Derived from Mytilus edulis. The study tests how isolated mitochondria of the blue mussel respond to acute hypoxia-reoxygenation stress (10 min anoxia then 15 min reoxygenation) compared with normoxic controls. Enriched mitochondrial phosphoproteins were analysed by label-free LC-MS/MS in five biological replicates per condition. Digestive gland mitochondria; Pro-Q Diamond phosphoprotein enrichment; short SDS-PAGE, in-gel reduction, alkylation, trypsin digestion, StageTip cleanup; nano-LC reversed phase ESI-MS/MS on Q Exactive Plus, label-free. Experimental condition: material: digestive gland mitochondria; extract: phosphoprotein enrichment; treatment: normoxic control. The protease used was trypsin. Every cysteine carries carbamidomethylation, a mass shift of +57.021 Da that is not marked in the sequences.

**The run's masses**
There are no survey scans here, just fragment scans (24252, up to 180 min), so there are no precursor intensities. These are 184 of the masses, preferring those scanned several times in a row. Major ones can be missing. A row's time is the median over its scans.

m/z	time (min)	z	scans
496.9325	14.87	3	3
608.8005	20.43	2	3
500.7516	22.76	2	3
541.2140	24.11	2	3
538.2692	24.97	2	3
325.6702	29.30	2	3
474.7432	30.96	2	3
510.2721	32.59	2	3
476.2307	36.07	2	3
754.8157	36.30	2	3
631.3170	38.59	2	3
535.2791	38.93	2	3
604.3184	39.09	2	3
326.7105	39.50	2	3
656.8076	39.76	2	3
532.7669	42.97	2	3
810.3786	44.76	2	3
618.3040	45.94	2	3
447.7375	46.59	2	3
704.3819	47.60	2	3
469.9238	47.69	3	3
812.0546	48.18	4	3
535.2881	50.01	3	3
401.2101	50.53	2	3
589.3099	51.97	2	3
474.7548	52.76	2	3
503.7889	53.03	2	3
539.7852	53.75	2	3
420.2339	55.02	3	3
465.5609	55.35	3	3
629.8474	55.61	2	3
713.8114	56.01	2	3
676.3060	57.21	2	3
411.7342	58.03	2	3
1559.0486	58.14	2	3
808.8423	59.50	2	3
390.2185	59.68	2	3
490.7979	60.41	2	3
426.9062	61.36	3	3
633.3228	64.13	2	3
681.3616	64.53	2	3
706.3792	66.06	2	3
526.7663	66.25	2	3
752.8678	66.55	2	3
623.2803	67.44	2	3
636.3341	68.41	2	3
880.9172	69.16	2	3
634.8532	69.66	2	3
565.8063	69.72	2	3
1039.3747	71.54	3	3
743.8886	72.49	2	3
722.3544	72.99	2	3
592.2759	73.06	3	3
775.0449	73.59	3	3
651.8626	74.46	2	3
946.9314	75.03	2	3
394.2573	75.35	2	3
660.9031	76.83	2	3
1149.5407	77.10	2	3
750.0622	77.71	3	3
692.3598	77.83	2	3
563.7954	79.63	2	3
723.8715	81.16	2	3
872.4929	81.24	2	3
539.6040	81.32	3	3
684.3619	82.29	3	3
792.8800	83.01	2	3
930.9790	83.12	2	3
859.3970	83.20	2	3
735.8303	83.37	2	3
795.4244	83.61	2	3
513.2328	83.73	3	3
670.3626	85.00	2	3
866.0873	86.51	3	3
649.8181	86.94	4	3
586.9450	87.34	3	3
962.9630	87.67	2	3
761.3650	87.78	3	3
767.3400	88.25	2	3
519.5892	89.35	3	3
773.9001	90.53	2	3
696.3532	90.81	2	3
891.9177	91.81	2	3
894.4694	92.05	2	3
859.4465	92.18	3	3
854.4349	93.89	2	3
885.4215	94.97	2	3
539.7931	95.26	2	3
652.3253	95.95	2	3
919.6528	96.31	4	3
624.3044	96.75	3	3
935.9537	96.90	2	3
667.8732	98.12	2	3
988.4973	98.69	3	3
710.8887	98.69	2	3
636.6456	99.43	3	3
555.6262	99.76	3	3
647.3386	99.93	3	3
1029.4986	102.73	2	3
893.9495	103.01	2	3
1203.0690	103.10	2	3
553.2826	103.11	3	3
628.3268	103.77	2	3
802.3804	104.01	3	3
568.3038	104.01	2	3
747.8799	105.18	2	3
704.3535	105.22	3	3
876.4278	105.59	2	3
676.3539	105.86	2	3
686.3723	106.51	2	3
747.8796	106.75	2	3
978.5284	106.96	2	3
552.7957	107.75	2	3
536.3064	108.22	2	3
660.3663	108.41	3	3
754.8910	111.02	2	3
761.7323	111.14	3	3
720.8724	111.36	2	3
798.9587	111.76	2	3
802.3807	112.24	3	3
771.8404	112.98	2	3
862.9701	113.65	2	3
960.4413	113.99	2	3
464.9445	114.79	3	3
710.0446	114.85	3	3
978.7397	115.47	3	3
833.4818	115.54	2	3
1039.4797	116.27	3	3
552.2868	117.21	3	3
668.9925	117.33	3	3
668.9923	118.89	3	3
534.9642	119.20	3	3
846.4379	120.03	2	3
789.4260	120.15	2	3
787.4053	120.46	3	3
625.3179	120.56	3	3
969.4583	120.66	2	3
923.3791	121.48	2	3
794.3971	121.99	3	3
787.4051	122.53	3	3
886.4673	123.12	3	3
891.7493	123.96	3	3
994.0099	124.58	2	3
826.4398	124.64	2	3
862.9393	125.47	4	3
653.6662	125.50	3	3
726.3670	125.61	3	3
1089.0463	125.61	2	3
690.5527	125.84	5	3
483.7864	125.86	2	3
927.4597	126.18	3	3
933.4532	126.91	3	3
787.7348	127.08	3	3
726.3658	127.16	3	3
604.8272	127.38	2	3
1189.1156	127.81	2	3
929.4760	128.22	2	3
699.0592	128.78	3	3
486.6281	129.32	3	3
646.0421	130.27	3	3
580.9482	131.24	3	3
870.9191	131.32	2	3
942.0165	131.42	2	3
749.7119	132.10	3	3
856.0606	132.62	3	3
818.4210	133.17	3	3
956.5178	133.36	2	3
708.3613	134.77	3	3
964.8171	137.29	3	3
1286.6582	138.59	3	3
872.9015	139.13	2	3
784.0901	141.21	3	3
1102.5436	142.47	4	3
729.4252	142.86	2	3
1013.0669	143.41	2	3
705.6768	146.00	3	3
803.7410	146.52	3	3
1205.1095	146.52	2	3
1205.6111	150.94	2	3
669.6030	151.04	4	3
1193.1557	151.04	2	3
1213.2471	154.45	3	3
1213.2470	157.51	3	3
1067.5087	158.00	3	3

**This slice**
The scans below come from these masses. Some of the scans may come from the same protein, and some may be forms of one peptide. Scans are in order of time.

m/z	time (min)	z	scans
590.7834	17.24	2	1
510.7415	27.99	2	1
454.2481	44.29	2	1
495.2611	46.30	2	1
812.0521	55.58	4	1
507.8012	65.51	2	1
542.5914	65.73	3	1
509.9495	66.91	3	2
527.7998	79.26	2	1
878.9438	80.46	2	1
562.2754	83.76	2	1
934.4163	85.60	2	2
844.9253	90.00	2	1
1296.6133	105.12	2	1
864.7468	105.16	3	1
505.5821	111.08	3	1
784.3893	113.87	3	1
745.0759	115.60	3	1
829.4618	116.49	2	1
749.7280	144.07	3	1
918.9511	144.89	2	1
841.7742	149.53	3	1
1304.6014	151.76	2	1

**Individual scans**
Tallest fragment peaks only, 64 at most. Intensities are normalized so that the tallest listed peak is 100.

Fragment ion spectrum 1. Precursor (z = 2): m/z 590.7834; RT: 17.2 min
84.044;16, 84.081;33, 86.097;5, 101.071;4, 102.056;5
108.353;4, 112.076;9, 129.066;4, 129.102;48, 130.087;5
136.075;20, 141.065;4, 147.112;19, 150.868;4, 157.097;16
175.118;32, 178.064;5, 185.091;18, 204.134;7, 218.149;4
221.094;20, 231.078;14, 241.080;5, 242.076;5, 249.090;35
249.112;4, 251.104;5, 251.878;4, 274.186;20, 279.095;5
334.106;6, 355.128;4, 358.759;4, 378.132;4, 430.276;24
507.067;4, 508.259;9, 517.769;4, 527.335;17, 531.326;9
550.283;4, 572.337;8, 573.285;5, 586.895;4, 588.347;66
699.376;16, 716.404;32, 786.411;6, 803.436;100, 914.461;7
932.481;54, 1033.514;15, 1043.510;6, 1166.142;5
Best candidate: M(ox)TESQGTGVVR (0.99)
From: Ras GTPase-activating-like protein IQGAP1,Ras GTPase-activating-like protein IQGAP3,Ras GTPase-activating-like protein IQGAP2 (MEDL_30399, A0A8S3S8P5)
Fragment assignments: 175.118 y1 | 274.186 y2 | 430.276 y4 | 531.326 y5 | 588.347 y6 | 716.404 y7 | 803.436 y8 | 932.481 y9 | 1033.514 y10 | 249.090 b2 | 378.132 b3 | 699.376 y7-NH3 | 786.411 y8-NH3 | 914.461 y9-H2O | 508.259 y10-H2O++ | 185.091 b2-CH4SO | 231.078 b2-H2O | 221.094 a2 | 129.102 GV-CO internal | 157.097 GV internal | 84.044 Imm-E-H2O | 101.071 Imm-Q | 102.056 Imm-E

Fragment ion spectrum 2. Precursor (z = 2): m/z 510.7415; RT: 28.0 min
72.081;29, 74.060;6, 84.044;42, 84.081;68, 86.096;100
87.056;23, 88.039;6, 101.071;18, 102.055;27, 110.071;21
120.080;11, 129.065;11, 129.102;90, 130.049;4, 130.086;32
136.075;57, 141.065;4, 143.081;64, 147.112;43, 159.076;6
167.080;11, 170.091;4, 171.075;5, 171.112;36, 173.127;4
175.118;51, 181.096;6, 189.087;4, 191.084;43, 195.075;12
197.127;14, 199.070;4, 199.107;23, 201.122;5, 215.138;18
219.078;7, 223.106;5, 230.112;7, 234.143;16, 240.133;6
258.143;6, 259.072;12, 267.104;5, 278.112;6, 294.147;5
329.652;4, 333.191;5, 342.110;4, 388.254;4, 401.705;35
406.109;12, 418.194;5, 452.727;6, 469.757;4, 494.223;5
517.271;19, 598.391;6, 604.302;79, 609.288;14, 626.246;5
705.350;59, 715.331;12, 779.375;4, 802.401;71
Best candidate: SMPTSGAVDR (0.99)
From: phosphoglucomutase (alpha-D-glucose-1,6-bisphosphate-dependent) (MEDL_30692, A0A8S3S8I1)
Fragment assignments: 175.118 y1 | 517.271 y5 | 604.302 y6 | 705.350 y7 | 802.401 y8 | 401.705 y8++ | 219.078 b2 | 191.084 a2 | 72.081 Imm-V | 74.060 Imm-T | 88.039 Imm-D

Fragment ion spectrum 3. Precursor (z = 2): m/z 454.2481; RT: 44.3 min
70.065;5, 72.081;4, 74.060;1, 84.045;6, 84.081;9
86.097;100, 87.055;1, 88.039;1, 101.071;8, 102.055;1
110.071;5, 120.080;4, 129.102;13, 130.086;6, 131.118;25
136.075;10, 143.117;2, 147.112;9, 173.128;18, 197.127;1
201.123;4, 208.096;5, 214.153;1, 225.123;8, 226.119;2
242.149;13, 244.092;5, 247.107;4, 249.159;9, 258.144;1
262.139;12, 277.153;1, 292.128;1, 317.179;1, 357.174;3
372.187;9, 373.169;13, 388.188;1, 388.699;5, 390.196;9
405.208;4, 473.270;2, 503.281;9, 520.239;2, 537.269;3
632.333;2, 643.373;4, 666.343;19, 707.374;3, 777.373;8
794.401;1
Best candidate: LQYLQDK (0.99)
From: Ras GTPase-activating-like protein IQGAP1,Ras GTPase-activating-like protein IQGAP3,Ras GTPase-activating-like protein IQGAP2 (MEDL_30399, A0A8S3S8P5)
Fragment assignments: 147.112 y1 | 262.139 y2 | 390.196 y3 | 503.281 y4 | 666.343 y5 | 794.401 y6 | 242.149 b2 | 405.208 b3 | 129.102 y1-H2O | 130.086 y1-NH3 | 372.187 y3-H2O | 373.169 y3-NH3 | 777.373 y6-NH3 | 388.699 y6-H2O++ | 225.123 b2-NH3 | 388.188 b3-NH3 | 214.153 a2 | 244.092 QD internal | 249.159 YL-CO internal | 277.153 YL internal | 292.128 QY internal | 357.174 LQD internal | 520.239 YLQD internal | 84.045 Imm-Q-NH3 | 84.081 Imm-K-NH3 | 86.097 Imm-L/I | 88.039 Imm-D | 101.071 Imm-Q | 136.075 Imm-Y

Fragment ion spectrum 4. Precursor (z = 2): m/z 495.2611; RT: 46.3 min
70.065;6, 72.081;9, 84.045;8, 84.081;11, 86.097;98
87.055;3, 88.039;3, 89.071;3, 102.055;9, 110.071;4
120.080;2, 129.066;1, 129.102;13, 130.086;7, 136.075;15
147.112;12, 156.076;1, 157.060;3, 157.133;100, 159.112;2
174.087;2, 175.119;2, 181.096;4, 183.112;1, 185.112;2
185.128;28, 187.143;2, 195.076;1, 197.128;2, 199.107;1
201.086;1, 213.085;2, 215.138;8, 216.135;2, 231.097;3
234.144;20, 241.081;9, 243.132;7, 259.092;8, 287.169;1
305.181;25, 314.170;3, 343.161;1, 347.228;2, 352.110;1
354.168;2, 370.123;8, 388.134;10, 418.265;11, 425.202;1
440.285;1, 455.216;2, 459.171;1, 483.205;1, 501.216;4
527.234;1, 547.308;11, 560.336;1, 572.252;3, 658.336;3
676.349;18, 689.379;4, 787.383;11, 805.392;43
Best candidate: ALEEEIASK (0.99)
From: Ras GTPase-activating-like protein IQGAP1,Ras GTPase-activating-like protein IQGAP3,Ras GTPase-activating-like protein IQGAP2 (MEDL_30399, A0A8S3S8P5)
Fragment assignments: 147.112 y1 | 234.144 y2 | 305.181 y3 | 418.265 y4 | 547.308 y5 | 676.349 y6 | 805.392 y7 | 185.128 b2 | 314.170 b3 | 572.252 b5 | 129.102 y1-H2O | 130.086 y1-NH3 | 216.135 y2-H2O | 287.169 y3-H2O | 658.336 y6-H2O | 787.383 y7-H2O | 425.202 b4-H2O | 157.133 a2 | 215.138 LE-CO internal | 231.097 EE-CO internal | 241.081 EE-H2O internal | 243.132 LE internal | 259.092 EE internal | 370.123 EEE-H2O internal | 388.134 EEE internal | 501.216 LEEE internal | 84.045 Imm-E-H2O | 84.081 Imm-K-NH3 | 86.097 Imm-L/I | 102.055 Imm-E

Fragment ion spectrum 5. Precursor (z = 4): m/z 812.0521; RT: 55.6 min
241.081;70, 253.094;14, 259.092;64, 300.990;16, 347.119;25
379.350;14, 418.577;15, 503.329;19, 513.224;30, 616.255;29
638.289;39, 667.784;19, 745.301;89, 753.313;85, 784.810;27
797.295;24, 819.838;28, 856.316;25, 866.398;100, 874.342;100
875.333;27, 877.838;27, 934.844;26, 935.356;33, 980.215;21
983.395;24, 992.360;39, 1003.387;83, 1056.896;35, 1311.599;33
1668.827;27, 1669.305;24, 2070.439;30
Best candidate: unidentified

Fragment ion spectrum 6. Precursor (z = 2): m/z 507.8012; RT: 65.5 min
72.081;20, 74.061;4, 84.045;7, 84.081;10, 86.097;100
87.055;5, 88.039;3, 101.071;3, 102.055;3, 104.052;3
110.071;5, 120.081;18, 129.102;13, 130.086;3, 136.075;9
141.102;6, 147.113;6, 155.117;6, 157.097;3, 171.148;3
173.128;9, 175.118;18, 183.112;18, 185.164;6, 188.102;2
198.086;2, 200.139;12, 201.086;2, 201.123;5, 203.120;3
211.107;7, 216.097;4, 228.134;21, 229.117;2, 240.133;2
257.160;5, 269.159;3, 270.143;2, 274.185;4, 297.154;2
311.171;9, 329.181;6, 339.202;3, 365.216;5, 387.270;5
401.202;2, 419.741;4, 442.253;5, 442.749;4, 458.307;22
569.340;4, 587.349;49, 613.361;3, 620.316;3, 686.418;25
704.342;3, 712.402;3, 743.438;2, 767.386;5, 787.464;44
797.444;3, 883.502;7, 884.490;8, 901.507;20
Best candidate: INTVEALVR (0.99)
From: Ras GTPase-activating-like protein IQGAP1,Ras GTPase-activating-like protein IQGAP3,Ras GTPase-activating-like protein IQGAP2 (MEDL_30399, A0A8S3S8P5)
Fragment assignments: 175.118 y1 | 274.185 y2 | 387.270 y3 | 458.307 y4 | 587.349 y5 | 686.418 y6 | 787.464 y7 | 901.507 y8 | 228.134 b2 | 329.181 b3 | 257.160 y2-NH3 | 569.340 y5-H2O | 883.502 y8-H2O | 442.253 y8-H2O++ | 211.107 b2-NH3 | 311.171 b3-H2O | 200.139 a2 | 173.128 TV-CO internal | 183.112 TV-H2O internal | 188.102 NT-CO internal | 198.086 NT-H2O internal | 201.086 EA internal | 201.123 TV internal | 216.097 NT internal | 229.117 VE internal | 401.202 TVEA internal | 72.081 Imm-V | 74.061 Imm-T | 84.045 Imm-E-H2O | 86.097 Imm-L/I | 87.055 Imm-N | 102.055 Imm-E

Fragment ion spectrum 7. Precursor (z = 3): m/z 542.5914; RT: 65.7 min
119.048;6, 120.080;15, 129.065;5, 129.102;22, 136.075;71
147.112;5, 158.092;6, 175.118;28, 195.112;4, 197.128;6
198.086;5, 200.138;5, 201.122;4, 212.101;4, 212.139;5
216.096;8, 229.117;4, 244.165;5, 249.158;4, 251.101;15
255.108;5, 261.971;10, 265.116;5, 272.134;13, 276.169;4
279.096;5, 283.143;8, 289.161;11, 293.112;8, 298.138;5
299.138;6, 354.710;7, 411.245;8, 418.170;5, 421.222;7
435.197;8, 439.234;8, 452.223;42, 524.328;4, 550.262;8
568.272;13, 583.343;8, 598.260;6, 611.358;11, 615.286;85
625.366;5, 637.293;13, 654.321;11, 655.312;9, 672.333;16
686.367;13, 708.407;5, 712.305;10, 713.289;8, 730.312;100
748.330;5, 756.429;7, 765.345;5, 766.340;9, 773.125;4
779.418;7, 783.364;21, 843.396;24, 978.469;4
Best candidate: KFYESQIDYYNR (0.99)
From: Ras GTPase-activating-like protein IQGAP1,Ras GTPase-activating-like protein IQGAP3,Ras GTPase-activating-like protein IQGAP2 (MEDL_30399, A0A8S3S8P5)
Fragment assignments: 175.118 y1 | 289.161 y2 | 452.223 y3 | 615.286 y4 | 730.312 y5 | 843.396 y6 | 276.169 b2 | 439.234 b3 | 568.272 b4 | 655.312 b5 | 783.364 b6 | 158.092 y1-NH3 | 272.134 y2-NH3 | 435.197 y3-NH3 | 598.260 y4-NH3 | 712.305 y5-H2O | 713.289 y5-NH3 | 421.222 b3-H2O | 550.262 b4-H2O | 637.293 b5-H2O | 766.340 b6-NH3 | 198.086 SQ-H2O internal | 201.122 ID-CO internal | 216.096 SQ internal | 229.117 ID internal | 251.101 DY-CO internal | 265.116 YE-CO internal | 279.096 DY internal | 293.112 YE internal | 120.080 Imm-F | 136.075 Imm-Y

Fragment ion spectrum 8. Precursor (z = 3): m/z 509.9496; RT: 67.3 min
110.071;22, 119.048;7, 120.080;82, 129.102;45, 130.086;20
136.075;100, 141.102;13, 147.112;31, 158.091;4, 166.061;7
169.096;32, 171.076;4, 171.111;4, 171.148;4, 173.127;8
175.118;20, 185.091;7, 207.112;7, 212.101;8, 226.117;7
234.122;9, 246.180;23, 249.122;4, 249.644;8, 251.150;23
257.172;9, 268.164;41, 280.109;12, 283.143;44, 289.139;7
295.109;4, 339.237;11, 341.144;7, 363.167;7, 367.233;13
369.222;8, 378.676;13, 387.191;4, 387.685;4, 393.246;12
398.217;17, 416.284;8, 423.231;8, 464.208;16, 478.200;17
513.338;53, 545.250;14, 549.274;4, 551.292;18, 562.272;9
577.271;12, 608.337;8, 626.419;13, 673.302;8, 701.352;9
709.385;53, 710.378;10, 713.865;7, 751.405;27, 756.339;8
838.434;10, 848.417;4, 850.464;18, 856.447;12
Best candidate: LHFM(ox)QTQIPAVVK (0.99)
From: Ras GTPase-activating-like protein IQGAP1,Ras GTPase-activating-like protein IQGAP3,Ras GTPase-activating-like protein IQGAP2 (MEDL_30399, A0A8S3S8P5)
Fragment assignments: 147.112 y1 | 246.180 y2 | 173.127 y3++ | 416.284 y4 | 513.338 y5 | 257.172 y5++ | 626.419 y6 | 251.150 b2 | 398.217 b3 | 545.250 b4 | 673.302 b5 | 387.685 b6++ | 129.102 y1-H2O | 130.086 y1-NH3 | 756.339 b6-H2O | 378.676 b6-H2O++ | 268.164 PAV internal | 367.233 PAVV internal | 110.071 Imm-H | 120.080 Imm-F

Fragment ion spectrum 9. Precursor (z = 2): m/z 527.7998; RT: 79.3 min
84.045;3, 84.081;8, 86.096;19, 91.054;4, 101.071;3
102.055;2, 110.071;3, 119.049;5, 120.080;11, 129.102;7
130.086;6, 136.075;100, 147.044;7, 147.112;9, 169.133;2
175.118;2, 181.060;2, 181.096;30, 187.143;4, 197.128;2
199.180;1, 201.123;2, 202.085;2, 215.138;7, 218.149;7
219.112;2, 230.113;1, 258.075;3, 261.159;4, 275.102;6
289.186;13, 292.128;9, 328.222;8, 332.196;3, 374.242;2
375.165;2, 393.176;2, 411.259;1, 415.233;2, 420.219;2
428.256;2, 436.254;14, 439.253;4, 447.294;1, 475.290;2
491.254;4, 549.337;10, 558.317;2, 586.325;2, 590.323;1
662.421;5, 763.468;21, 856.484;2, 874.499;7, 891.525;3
Best candidate: YQTLLFAAK (0.99)
From: Ras GTPase-activating-like protein IQGAP1,Ras GTPase-activating-like protein IQGAP3,Ras GTPase-activating-like protein IQGAP2 (MEDL_30399, A0A8S3S8P5)
Fragment assignments: 147.112 y1 | 218.149 y2 | 289.186 y3 | 436.254 y4 | 549.337 y5 | 662.421 y6 | 763.468 y7 | 891.525 y8 | 292.128 b2 | 393.176 b3 | 129.102 y1-H2O | 130.086 y1-NH3 | 201.123 y2-NH3 | 874.499 y8-NH3 | 275.102 b2-NH3 | 375.165 b3-H2O | 187.143 TL-CO internal | 197.128 TL-H2O internal | 215.138 TL internal | 219.112 FA internal | 230.113 QT internal | 261.159 LF internal | 328.222 TLL internal | 332.196 LFA internal | 374.242 LLF internal | 475.290 TLLF internal | 84.045 Imm-Q-NH3 | 84.081 Imm-K-NH3 | 86.096 Imm-L/I | 101.071 Imm-Q | 120.080 Imm-F | 136.075 Imm-Y

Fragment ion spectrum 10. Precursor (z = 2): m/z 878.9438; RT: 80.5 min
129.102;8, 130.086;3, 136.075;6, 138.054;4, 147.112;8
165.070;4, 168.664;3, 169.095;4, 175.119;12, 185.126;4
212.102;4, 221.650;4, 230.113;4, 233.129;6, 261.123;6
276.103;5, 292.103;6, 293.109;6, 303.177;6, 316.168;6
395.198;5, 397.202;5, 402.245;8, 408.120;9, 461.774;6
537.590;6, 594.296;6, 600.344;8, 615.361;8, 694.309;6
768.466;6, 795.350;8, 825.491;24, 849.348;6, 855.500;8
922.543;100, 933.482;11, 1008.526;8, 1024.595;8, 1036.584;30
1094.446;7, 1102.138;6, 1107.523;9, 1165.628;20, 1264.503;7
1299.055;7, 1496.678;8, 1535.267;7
Best candidate: ALMM(ox)EENPPLNVVQR (0.95)
From: Ras GTPase-activating-like protein IQGAP1,Ras GTPase-activating-like protein IQGAP3,Ras GTPase-activating-like protein IQGAP2 (MEDL_30399, A0A8S3S8P5)
Fragment assignments: 175.119 y1 | 303.177 y2 | 402.245 y3 | 615.361 y5 | 825.491 y7 | 922.543 y8 | 461.774 y8++ | 1036.584 y9 | 1165.628 y10 | 185.126 b2 | 316.168 b3 | 212.102 NP internal

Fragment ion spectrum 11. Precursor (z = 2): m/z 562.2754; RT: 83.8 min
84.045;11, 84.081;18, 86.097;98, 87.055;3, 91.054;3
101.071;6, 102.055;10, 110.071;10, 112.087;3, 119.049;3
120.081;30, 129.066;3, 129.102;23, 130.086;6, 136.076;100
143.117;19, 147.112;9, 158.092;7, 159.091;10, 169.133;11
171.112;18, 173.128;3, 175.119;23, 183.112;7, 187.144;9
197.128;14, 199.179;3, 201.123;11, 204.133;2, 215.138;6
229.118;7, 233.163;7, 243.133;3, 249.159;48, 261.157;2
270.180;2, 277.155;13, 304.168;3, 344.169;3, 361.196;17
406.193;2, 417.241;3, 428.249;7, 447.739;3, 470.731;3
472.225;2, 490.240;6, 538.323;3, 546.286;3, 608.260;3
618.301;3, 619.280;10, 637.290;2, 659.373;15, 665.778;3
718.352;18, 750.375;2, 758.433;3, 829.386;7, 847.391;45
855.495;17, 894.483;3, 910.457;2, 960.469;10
Best candidate: YLEVEEWR (0.99)
From: Transcription elongation factor, mitochondrial (MEDL_20937, A0A8S3RD61)
Fragment assignments: 175.119 y1 | 361.196 y2 | 490.240 y3 | 619.280 y4 | 718.352 y5 | 847.391 y6 | 960.469 y7 | 277.155 b2 | 406.193 b3 | 158.092 y1-NH3 | 344.169 y2-NH3 | 472.225 y3-H2O | 829.386 y6-H2O | 249.159 a2 | 201.123 EV-CO internal | 215.138 LE-CO internal | 229.118 EV internal | 243.133 LE internal | 84.045 Imm-E-H2O | 86.097 Imm-L/I | 102.055 Imm-E | 112.087 Imm-R-NH3 | 136.076 Imm-Y | 159.091 Imm-W

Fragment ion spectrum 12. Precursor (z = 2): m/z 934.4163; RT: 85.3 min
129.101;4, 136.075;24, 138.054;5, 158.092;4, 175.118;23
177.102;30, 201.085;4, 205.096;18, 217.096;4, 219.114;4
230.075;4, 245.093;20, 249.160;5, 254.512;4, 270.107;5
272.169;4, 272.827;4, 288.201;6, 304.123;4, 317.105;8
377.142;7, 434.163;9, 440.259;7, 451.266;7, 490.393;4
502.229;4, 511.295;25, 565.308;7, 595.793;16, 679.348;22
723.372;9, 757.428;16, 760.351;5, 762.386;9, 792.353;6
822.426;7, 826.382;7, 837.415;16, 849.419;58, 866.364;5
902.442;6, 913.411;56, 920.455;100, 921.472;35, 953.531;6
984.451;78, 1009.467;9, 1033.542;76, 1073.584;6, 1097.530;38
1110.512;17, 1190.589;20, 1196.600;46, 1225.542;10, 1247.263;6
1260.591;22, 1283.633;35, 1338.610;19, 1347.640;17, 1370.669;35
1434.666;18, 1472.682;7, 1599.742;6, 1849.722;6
Best candidate: GFGGDSSYLASM(ox)NNYIR (0.99)
From: Ras GTPase-activating-like protein IQGAP1,Ras GTPase-activating-like protein IQGAP3,Ras GTPase-activating-like protein IQGAP2 (MEDL_30399, A0A8S3S8P5)
Fragment assignments: 175.118 y1 | 288.201 y2 | 451.266 y3 | 565.308 y4 | 679.348 y5 | 826.382 y6 | 913.411 y7 | 984.451 y8 | 1097.530 y9 | 1260.591 y10 | 1347.640 y11 | 1434.666 y12 | 205.096 b2 | 434.163 b5 | 158.092 y1-NH3 | 762.386 y6-CH4SO | 849.419 y7-CH4SO | 920.455 y8-CH4SO | 1033.542 y9-CH4SO | 1196.600 y10-CH4SO | 1283.633 y11-CH4SO | 1370.669 y12-CH4SO | 866.364 b9-H2O | 177.102 a2 | 230.075 GGD internal | 317.105 GGDS internal | 377.142 FGGD internal | 136.075 Imm-Y

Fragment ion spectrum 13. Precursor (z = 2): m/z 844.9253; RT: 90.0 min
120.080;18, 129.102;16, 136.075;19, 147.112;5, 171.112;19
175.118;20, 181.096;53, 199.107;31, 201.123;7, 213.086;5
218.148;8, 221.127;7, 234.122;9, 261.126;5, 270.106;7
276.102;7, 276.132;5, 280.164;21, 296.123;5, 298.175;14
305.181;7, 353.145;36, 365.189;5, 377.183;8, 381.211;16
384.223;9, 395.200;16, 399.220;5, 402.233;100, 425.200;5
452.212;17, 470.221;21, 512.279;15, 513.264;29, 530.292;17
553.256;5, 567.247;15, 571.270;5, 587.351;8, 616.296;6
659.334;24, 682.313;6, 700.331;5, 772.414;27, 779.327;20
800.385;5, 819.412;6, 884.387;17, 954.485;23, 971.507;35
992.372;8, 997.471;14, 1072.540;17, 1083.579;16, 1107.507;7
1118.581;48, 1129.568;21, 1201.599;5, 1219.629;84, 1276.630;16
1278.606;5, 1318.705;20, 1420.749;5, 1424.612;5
Best candidate: GDPTVTFQALEQPSAK (0.99)
From: Ras GTPase-activating-like protein IQGAP1,Ras GTPase-activating-like protein IQGAP3,Ras GTPase-activating-like protein IQGAP2 (MEDL_30399, A0A8S3S8P5)
Fragment assignments: 147.112 y1 | 218.148 y2 | 305.181 y3 | 402.233 y4 | 530.292 y5 | 659.334 y6 | 772.414 y7 | 971.507 y9 | 1118.581 y10 | 1219.629 y11 | 1318.705 y12 | 270.106 b3 | 470.221 b5 | 571.270 b6 | 129.102 y1-H2O | 201.123 y2-NH3 | 384.223 y4-H2O | 512.279 y5-H2O | 513.264 y5-NH3 | 954.485 y9-NH3 | 353.145 b4-H2O | 452.212 b5-H2O | 553.256 b6-H2O | 700.331 b7-H2O | 171.112 PT-CO internal | 181.096 PT-H2O internal | 199.107 PT internal | 213.086 DP internal | 276.132 FQ internal | 280.164 PTV-H2O internal | 298.175 PTV internal | 377.183 TFQ internal | 399.220 PTVT internal | 120.080 Imm-F
Likely co-fragmented peptide: NLHGDSPYLIM(ox)FGPDICGPGTKK (3+), giving 365.189 b3 | 587.351 y6 | 884.387 b8 | 997.471 b9 | 1072.540 y10 | 1129.568 y11 | 1276.630 y12

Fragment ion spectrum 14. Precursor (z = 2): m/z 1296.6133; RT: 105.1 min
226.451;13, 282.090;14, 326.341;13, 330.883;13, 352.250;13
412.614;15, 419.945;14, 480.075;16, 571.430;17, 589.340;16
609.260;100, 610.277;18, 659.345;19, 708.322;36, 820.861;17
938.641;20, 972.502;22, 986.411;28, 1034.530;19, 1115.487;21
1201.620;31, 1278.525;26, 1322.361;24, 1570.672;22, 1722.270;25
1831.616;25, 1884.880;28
Best candidate: NLEHDVYDEYLTQAEIQGNVNK (0.90)
From: Ras GTPase-activating-like protein IQGAP1,Ras GTPase-activating-like protein IQGAP3,Ras GTPase-activating-like protein IQGAP2 (MEDL_30399, A0A8S3S8P5)
Fragment assignments: 659.345 y6 | 972.502 y9 | 1201.620 y11 | 1884.880 y16 | 609.260 b5 | 708.322 b6 | 986.411 b8 | 1278.525 b10

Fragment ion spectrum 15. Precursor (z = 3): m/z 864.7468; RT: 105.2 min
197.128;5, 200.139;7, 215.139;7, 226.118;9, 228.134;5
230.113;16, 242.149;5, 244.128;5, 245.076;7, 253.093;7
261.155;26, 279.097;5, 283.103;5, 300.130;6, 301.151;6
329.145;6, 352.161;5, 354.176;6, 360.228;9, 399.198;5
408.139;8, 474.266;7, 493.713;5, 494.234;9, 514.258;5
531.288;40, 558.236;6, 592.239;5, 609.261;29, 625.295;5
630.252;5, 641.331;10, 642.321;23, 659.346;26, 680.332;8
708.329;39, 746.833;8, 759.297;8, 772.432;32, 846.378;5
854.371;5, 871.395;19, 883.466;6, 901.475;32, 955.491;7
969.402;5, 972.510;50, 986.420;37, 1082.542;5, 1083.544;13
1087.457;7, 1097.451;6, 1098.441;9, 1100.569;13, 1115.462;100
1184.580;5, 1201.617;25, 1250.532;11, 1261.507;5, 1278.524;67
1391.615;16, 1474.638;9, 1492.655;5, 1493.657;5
The same neutral mass as scan 14, in a different charge state and at about the same time. The peaks in common include that scan's b5, b6, b8, b10, y6, y9 and y11.
Best candidate: NLEHDVYDEYLTQAEIQGNVNK (0.99)
From: Ras GTPase-activating-like protein IQGAP1,Ras GTPase-activating-like protein IQGAP3,Ras GTPase-activating-like protein IQGAP2 (MEDL_30399, A0A8S3S8P5)
Fragment assignments: 261.155 y2 | 360.228 y3 | 474.266 y4 | 531.288 y5 | 659.346 y6 | 772.432 y7 | 901.475 y8 | 972.510 y9 | 1100.569 y10 | 1201.617 y11 | 228.134 b2 | 494.234 b4 | 609.261 b5 | 708.329 b6 | 871.395 b7 | 986.420 b8 | 493.713 b8++ | 1115.462 b9 | 558.236 b9++ | 1278.524 b10 | 1391.615 b11 | 1492.655 b12 | 746.833 b12++ | 846.378 b14++ | 244.128 y2-NH3 | 514.258 y5-NH3 | 642.321 y6-NH3 | 883.466 y8-H2O | 955.491 y9-NH3 | 1083.544 y10-NH3 | 1184.580 y11-NH3 | 592.239 b5-NH3 | 854.371 b7-NH3 | 969.402 b8-NH3 | 1097.451 b9-H2O | 1098.441 b9-NH3 | 1261.507 b10-NH3 | 1474.638 b12-H2O | 200.139 a2 | 680.332 a6 | 1250.532 a10 | 197.128 LT-H2O internal | 215.139 LT internal | 230.113 TQ internal | 242.149 IQ internal | 245.076 DE internal | 253.093 HD internal | 279.097 YD internal | 300.130 QGN internal | 301.151 TQA internal | 329.145 QAE internal | 352.161 HDV internal | 399.198 QGNV internal | 408.139 YDE internal | 1493.657 b12 isotope

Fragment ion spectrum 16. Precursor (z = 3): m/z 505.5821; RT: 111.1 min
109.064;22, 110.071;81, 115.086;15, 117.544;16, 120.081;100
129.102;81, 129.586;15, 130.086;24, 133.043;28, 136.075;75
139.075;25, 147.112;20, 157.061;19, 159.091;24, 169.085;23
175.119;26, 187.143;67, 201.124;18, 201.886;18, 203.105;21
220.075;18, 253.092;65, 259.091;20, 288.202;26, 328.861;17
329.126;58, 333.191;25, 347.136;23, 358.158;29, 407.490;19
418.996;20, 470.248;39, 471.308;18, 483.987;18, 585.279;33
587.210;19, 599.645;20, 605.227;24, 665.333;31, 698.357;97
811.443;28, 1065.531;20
Best candidate: CSVEEVILDHWK (0.99)
From: phosphoglucomutase (alpha-D-glucose-1,6-bisphosphate-dependent) (MEDL_30692, A0A8S3S8I1)
Fragment assignments: 147.112 y1 | 333.191 y2 | 470.248 y3 | 585.279 y4 | 698.357 y5 | 811.443 y6 | 347.136 b3 | 605.227 b5 | 129.102 y1-H2O | 130.086 y1-NH3 | 329.126 b3-H2O | 587.210 b5-H2O | 133.043 a1 | 220.075 a2 | 358.158 VEE internal | 110.071 Imm-H | 159.091 Imm-W

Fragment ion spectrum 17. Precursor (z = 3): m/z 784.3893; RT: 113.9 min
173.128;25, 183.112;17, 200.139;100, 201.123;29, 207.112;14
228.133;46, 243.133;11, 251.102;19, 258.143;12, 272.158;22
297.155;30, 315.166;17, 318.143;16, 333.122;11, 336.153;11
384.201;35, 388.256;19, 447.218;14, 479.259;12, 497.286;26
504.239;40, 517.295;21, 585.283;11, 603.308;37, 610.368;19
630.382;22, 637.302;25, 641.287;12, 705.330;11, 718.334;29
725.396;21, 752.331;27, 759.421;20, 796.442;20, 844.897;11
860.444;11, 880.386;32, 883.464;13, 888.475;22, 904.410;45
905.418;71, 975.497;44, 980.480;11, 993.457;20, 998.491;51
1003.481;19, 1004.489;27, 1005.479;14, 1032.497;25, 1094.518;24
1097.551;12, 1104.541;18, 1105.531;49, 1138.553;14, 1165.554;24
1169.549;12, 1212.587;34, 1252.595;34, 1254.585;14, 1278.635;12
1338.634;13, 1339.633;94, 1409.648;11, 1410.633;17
Best candidate: FVHLLDASDVDYSEEIELQK with an M+1 precursor (0.99)
From: Ras GTPase-activating-like protein IQGAP1,Ras GTPase-activating-like protein IQGAP3,Ras GTPase-activating-like protein IQGAP2 (MEDL_30399, A0A8S3S8P5)
Fragment assignments: 388.256 y3 | 517.295 y4 | 630.382 y5 | 759.421 y6 | 888.475 y7 | 975.497 y8 | 1138.553 y9 | 384.201 b3 | 497.286 b4 | 610.368 b5 | 725.396 b6 | 796.442 b7 | 883.464 b8 | 998.491 b9 | 1097.551 b10 | 1212.587 b11 | 258.143 y2-NH3 | 980.480 b9-H2O | 479.259 HLLD internal

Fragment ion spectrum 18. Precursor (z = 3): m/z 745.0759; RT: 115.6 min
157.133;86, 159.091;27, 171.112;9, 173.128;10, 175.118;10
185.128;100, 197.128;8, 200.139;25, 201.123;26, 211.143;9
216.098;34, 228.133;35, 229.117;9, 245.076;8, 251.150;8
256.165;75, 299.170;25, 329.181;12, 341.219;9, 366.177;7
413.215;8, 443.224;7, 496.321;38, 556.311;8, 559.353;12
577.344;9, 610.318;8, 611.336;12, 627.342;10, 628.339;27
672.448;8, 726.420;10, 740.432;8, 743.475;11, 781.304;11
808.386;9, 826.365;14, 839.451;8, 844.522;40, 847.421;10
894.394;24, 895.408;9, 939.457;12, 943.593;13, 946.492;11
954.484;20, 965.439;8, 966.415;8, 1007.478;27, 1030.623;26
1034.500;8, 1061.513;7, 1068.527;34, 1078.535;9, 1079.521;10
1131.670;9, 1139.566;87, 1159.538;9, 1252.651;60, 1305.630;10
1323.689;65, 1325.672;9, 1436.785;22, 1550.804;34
Best candidate: ALAVTNINLAIANDEVDHLVK (0.99)
From: Ras GTPase-activating-like protein IQGAP1,Ras GTPase-activating-like protein IQGAP3,Ras GTPase-activating-like protein IQGAP2 (MEDL_30399, A0A8S3S8P5)
Fragment assignments: 496.321 y4 | 839.451 y7 | 954.484 y8 | 1068.527 y9 | 1139.566 y10 | 1252.651 y11 | 1323.689 y12 | 1436.785 y13 | 1550.804 y14 | 185.128 b2 | 256.165 b3 | 157.133 a2 | 171.112 AV internal | 173.128 VT-CO internal | 200.139 NI-CO internal | 201.123 VT internal | 216.098 TN internal | 228.133 NI internal | 229.117 EV internal | 245.076 DE internal | 251.150 HL internal | 299.170 NLA internal | 329.181 TNI internal | 341.219 INL internal | 366.177 DHL internal | 443.224 TNIN internal

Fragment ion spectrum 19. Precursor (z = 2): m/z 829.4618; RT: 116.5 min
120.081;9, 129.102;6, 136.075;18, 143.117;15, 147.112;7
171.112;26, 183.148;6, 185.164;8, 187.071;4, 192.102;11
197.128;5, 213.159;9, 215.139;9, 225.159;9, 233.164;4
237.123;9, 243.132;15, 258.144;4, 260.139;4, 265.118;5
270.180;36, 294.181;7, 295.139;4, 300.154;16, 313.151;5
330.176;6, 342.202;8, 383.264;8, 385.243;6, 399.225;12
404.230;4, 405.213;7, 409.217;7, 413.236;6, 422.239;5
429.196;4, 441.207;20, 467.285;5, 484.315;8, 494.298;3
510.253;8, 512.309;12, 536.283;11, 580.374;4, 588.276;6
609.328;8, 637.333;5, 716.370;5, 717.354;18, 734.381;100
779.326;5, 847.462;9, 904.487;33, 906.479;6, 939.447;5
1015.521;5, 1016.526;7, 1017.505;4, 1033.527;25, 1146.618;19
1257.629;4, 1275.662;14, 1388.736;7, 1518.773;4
Best candidate: GIVLEIEGLPTNQFK (0.99)
From: Ras GTPase-activating-like protein IQGAP1,Ras GTPase-activating-like protein IQGAP3,Ras GTPase-activating-like protein IQGAP2 (MEDL_30399, A0A8S3S8P5)
Fragment assignments: 147.112 y1 | 294.181 y2 | 422.239 y3 | 536.283 y4 | 637.333 y5 | 734.381 y6 | 847.462 y7 | 904.487 y8 | 1033.527 y9 | 1146.618 y10 | 1275.662 y11 | 1388.736 y12 | 171.112 b2 | 270.180 b3 | 383.264 b4 | 512.309 b5 | 129.102 y1-H2O | 404.230 y3-H2O | 405.213 y3-NH3 | 716.370 y6-H2O | 717.354 y6-NH3 | 1015.521 y9-H2O | 1257.629 y11-H2O | 494.298 b5-H2O | 143.117 a2 | 484.315 a5 | 185.164 IV-CO internal | 187.071 EG internal | 213.159 IV internal | 215.139 LE-CO internal | 243.132 LE internal | 295.139 PTN-H2O internal | 300.154 IEG internal | 313.151 PTN internal | 342.202 VLE internal | 413.236 IEGL internal | 429.196 EIEG internal | 441.207 PTNQ internal | 588.276 PTNQF internal | 120.081 Imm-F

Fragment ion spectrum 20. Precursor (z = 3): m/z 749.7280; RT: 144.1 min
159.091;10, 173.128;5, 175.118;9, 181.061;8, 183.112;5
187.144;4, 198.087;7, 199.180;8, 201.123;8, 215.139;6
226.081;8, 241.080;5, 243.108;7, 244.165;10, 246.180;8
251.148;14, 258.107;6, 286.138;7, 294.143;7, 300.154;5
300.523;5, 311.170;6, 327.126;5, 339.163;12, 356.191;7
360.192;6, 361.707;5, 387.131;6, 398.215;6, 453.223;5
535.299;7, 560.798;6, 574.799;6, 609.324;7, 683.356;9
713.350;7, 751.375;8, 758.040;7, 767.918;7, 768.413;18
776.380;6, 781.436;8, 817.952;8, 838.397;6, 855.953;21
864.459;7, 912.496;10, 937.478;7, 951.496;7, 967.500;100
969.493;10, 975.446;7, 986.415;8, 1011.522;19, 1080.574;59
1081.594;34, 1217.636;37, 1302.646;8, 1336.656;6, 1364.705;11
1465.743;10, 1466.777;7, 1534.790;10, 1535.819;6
Best candidate: unknown

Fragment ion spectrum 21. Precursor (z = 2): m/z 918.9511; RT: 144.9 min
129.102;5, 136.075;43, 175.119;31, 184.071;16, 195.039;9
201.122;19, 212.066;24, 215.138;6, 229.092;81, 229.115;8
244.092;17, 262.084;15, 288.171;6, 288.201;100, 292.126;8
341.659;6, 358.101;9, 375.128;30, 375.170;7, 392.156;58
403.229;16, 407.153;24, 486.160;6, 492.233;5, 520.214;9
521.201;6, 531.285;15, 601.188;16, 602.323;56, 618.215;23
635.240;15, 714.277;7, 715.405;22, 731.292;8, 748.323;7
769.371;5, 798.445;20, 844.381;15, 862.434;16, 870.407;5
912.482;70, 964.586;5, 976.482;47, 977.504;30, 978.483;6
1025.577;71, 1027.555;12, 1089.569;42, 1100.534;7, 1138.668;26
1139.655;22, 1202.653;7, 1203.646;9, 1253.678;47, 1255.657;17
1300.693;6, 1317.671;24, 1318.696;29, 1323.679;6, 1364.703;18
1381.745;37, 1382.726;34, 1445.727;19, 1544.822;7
Best candidate: NNYQDIINM(ox)IAQDIR (0.99)
From: Ras GTPase-activating-like protein IQGAP1,Ras GTPase-activating-like protein IQGAP3,Ras GTPase-activating-like protein IQGAP2 (MEDL_30399, A0A8S3S8P5)
Fragment assignments: 175.119 y1 | 288.201 y2 | 403.229 y3 | 531.285 y4 | 602.323 y5 | 715.405 y6 | 862.434 y7 | 976.482 y8 | 1089.569 y9 | 1202.653 y10 | 1317.671 y11 | 1445.727 y12 | 229.092 b2 | 392.156 b3 | 520.214 b4 | 635.240 b5 | 748.323 b6 | 798.445 y7-CH4SO | 912.482 y8-CH4SO | 1025.577 y9-CH4SO | 1253.678 y11-CH4SO | 1381.745 y12-CH4SO | 212.066 b2-NH3 | 375.128 b3-NH3 | 618.215 b5-NH3 | 731.292 b6-NH3 | 844.381 b7-NH3 | 201.122 DI-CO internal | 229.115 DI internal | 244.092 QD internal | 262.084 NM(ox) internal | 292.126 YQ internal | 375.170 INM(ox) internal | 407.153 YQD internal | 521.201 NYQD internal | 136.075 Imm-Y | 1203.646 y10 isotope

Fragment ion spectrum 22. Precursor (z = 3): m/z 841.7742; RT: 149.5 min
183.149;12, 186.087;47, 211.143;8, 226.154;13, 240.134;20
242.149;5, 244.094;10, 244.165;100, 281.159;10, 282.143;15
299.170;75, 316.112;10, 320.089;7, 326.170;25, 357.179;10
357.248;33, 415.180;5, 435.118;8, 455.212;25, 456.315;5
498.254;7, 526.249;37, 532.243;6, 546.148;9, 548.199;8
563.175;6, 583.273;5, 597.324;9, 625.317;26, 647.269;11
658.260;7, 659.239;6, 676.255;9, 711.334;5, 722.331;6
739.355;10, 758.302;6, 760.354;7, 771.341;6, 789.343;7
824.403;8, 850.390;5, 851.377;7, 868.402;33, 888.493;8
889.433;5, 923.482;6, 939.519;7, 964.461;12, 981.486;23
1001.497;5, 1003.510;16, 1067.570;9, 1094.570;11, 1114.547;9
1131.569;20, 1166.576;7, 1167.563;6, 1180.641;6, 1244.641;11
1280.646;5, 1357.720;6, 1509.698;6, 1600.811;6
Best candidate: NAIPIDEAVNELLQDGDM(ox)IVIPK (0.99)
From: AQP1 (MEDL_30499, A0A8S3S6R5)
Fragment assignments: 244.165 y2 | 357.248 y3 | 456.315 y4 | 888.493 y8 | 1003.510 y9 | 1131.569 y10 | 1244.641 y11 | 1357.720 y12 | 1600.811 y14 | 186.087 b2 | 299.170 b3 | 824.403 b8 | 923.482 b9 | 1166.576 b11 | 226.154 y2-H2O | 1067.570 y10-CH4SO | 1114.547 y10-NH3 | 281.159 b3-H2O | 282.143 b3-NH3 | 183.149 IP-CO internal | 211.143 IP internal | 242.149 LQ internal | 244.094 NE internal | 316.112 DEA internal | 320.089 GDM(ox) internal | 326.170 PID internal | 415.180 DEAV internal | 435.118 DGDM(ox) internal | 455.212 PIDE internal | 526.249 PIDEA internal | 625.317 PIDEAV internal

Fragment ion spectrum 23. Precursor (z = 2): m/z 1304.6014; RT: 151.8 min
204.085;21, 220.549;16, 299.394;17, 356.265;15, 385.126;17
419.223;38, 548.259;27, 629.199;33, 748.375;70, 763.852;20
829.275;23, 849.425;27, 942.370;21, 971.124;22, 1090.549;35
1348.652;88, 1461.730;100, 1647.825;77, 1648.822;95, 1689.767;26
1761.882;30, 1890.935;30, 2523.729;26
Best candidate: ETGDEDAELWIEEIQTSIESANK with an M+1 precursor (0.90)
From: Ras GTPase-activating-like protein IQGAP1,Ras GTPase-activating-like protein IQGAP3,Ras GTPase-activating-like protein IQGAP2 (MEDL_30399, A0A8S3S8P5)
Fragment assignments: 419.223 y4 | 548.259 y5 | 748.375 y7 | 849.425 y8 | 1090.549 y10 | 1348.652 y12 | 1461.730 y13 | 1647.825 y14 | 385.126 b4-H2O | 629.199 b6-H2O | 829.275 b8-H2O | 942.370 b9-H2O | 1648.822 y14 isotope

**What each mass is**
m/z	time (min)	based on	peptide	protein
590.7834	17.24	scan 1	M(ox)TESQGTGVVR	Ras GTPase-activating-like protein IQGAP1,Ras GTPase-activating-like protein IQGAP3,Ras GTPase-activating-like protein IQGAP2 (A0A8S3S8P5)
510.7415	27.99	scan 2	SMPTSGAVDR	phosphoglucomutase (alpha-D-glucose-1,6-bisphosphate-dependent) (A0A8S3S8I1)
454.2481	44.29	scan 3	LQYLQDK	Ras GTPase-activating-like protein IQGAP1,Ras GTPase-activating-like protein IQGAP3,Ras GTPase-activating-like protein IQGAP2 (A0A8S3S8P5)
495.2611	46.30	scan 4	ALEEEIASK	Ras GTPase-activating-like protein IQGAP1,Ras GTPase-activating-like protein IQGAP3,Ras GTPase-activating-like protein IQGAP2 (A0A8S3S8P5)
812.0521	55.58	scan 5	unknown	-
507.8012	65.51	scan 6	INTVEALVR	Ras GTPase-activating-like protein IQGAP1,Ras GTPase-activating-like protein IQGAP3,Ras GTPase-activating-like protein IQGAP2 (A0A8S3S8P5)
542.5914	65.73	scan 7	KFYESQIDYYNR	Ras GTPase-activating-like protein IQGAP1,Ras GTPase-activating-like protein IQGAP3,Ras GTPase-activating-like protein IQGAP2 (A0A8S3S8P5)
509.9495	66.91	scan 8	LHFM(ox)QTQIPAVVK	Ras GTPase-activating-like protein IQGAP1,Ras GTPase-activating-like protein IQGAP3,Ras GTPase-activating-like protein IQGAP2 (A0A8S3S8P5)
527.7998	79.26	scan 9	YQTLLFAAK	Ras GTPase-activating-like protein IQGAP1,Ras GTPase-activating-like protein IQGAP3,Ras GTPase-activating-like protein IQGAP2 (A0A8S3S8P5)
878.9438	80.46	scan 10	ALMM(ox)EENPPLNVVQR	Ras GTPase-activating-like protein IQGAP1,Ras GTPase-activating-like protein IQGAP3,Ras GTPase-activating-like protein IQGAP2 (A0A8S3S8P5)
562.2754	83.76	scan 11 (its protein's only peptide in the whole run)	YLEVEEWR	Transcription elongation factor, mitochondrial (A0A8S3RD61) (rests on one peptide)
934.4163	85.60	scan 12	GFGGDSSYLASM(ox)NNYIR	Ras GTPase-activating-like protein IQGAP1,Ras GTPase-activating-like protein IQGAP3,Ras GTPase-activating-like protein IQGAP2 (A0A8S3S8P5)
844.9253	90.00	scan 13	GDPTVTFQALEQPSAK	Ras GTPase-activating-like protein IQGAP1,Ras GTPase-activating-like protein IQGAP3,Ras GTPase-activating-like protein IQGAP2 (A0A8S3S8P5)
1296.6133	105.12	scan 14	NLEHDVYDEYLTQAEIQGNVNK	Ras GTPase-activating-like protein IQGAP1,Ras GTPase-activating-like protein IQGAP3,Ras GTPase-activating-like protein IQGAP2 (A0A8S3S8P5)
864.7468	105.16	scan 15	NLEHDVYDEYLTQAEIQGNVNK	Ras GTPase-activating-like protein IQGAP1,Ras GTPase-activating-like protein IQGAP3,Ras GTPase-activating-like protein IQGAP2 (A0A8S3S8P5)
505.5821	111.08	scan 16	CSVEEVILDHWK	phosphoglucomutase (alpha-D-glucose-1,6-bisphosphate-dependent) (A0A8S3S8I1)
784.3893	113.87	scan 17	FVHLLDASDVDYSEEIELQK with an M+1 precursor	Ras GTPase-activating-like protein IQGAP1,Ras GTPase-activating-like protein IQGAP3,Ras GTPase-activating-like protein IQGAP2 (A0A8S3S8P5)
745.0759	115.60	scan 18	ALAVTNINLAIANDEVDHLVK	Ras GTPase-activating-like protein IQGAP1,Ras GTPase-activating-like protein IQGAP3,Ras GTPase-activating-like protein IQGAP2 (A0A8S3S8P5)
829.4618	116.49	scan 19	GIVLEIEGLPTNQFK	Ras GTPase-activating-like protein IQGAP1,Ras GTPase-activating-like protein IQGAP3,Ras GTPase-activating-like protein IQGAP2 (A0A8S3S8P5)
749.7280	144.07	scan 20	unknown	-
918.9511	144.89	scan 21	NNYQDIINM(ox)IAQDIR	Ras GTPase-activating-like protein IQGAP1,Ras GTPase-activating-like protein IQGAP3,Ras GTPase-activating-like protein IQGAP2 (A0A8S3S8P5)
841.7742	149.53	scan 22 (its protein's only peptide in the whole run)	NAIPIDEAVNELLQDGDM(ox)IVIPK	AQP1 (A0A8S3S6R5) (rests on one peptide)
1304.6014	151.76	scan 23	ETGDEDAELWIEEIQTSIESANK with an M+1 precursor	Ras GTPase-activating-like protein IQGAP1,Ras GTPase-activating-like protein IQGAP3,Ras GTPase-activating-like protein IQGAP2 (A0A8S3S8P5)

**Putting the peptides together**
- Scans 1, 3, 4, 6, 7, 8, 9, 10, 12, 13, 14, 15, 17, 18, 19, 21 and 23: 16 peptides of Ras GTPase-activating-like protein IQGAP1,Ras GTPase-activating-like protein IQGAP3,Ras GTPase-activating-like protein IQGAP2 (MEDL_30399, A0A8S3S8P5). These scans cover residues 114-122, 157-187, 267-287, 361-376, 402-424, 560-572, 590-596, 648-682, 812-820, 1006-1022, 1201-1211, 1247-1261, 1289-1300 and 1347-1361 of its 1441 residues.
- Scans 2 and 16: 2 peptides of phosphoglucomutase (alpha-D-glucose-1,6-bisphosphate-dependent) (MEDL_30692, A0A8S3S8I1). These scans cover residues 337-346 and 410-421 of its 565 residues.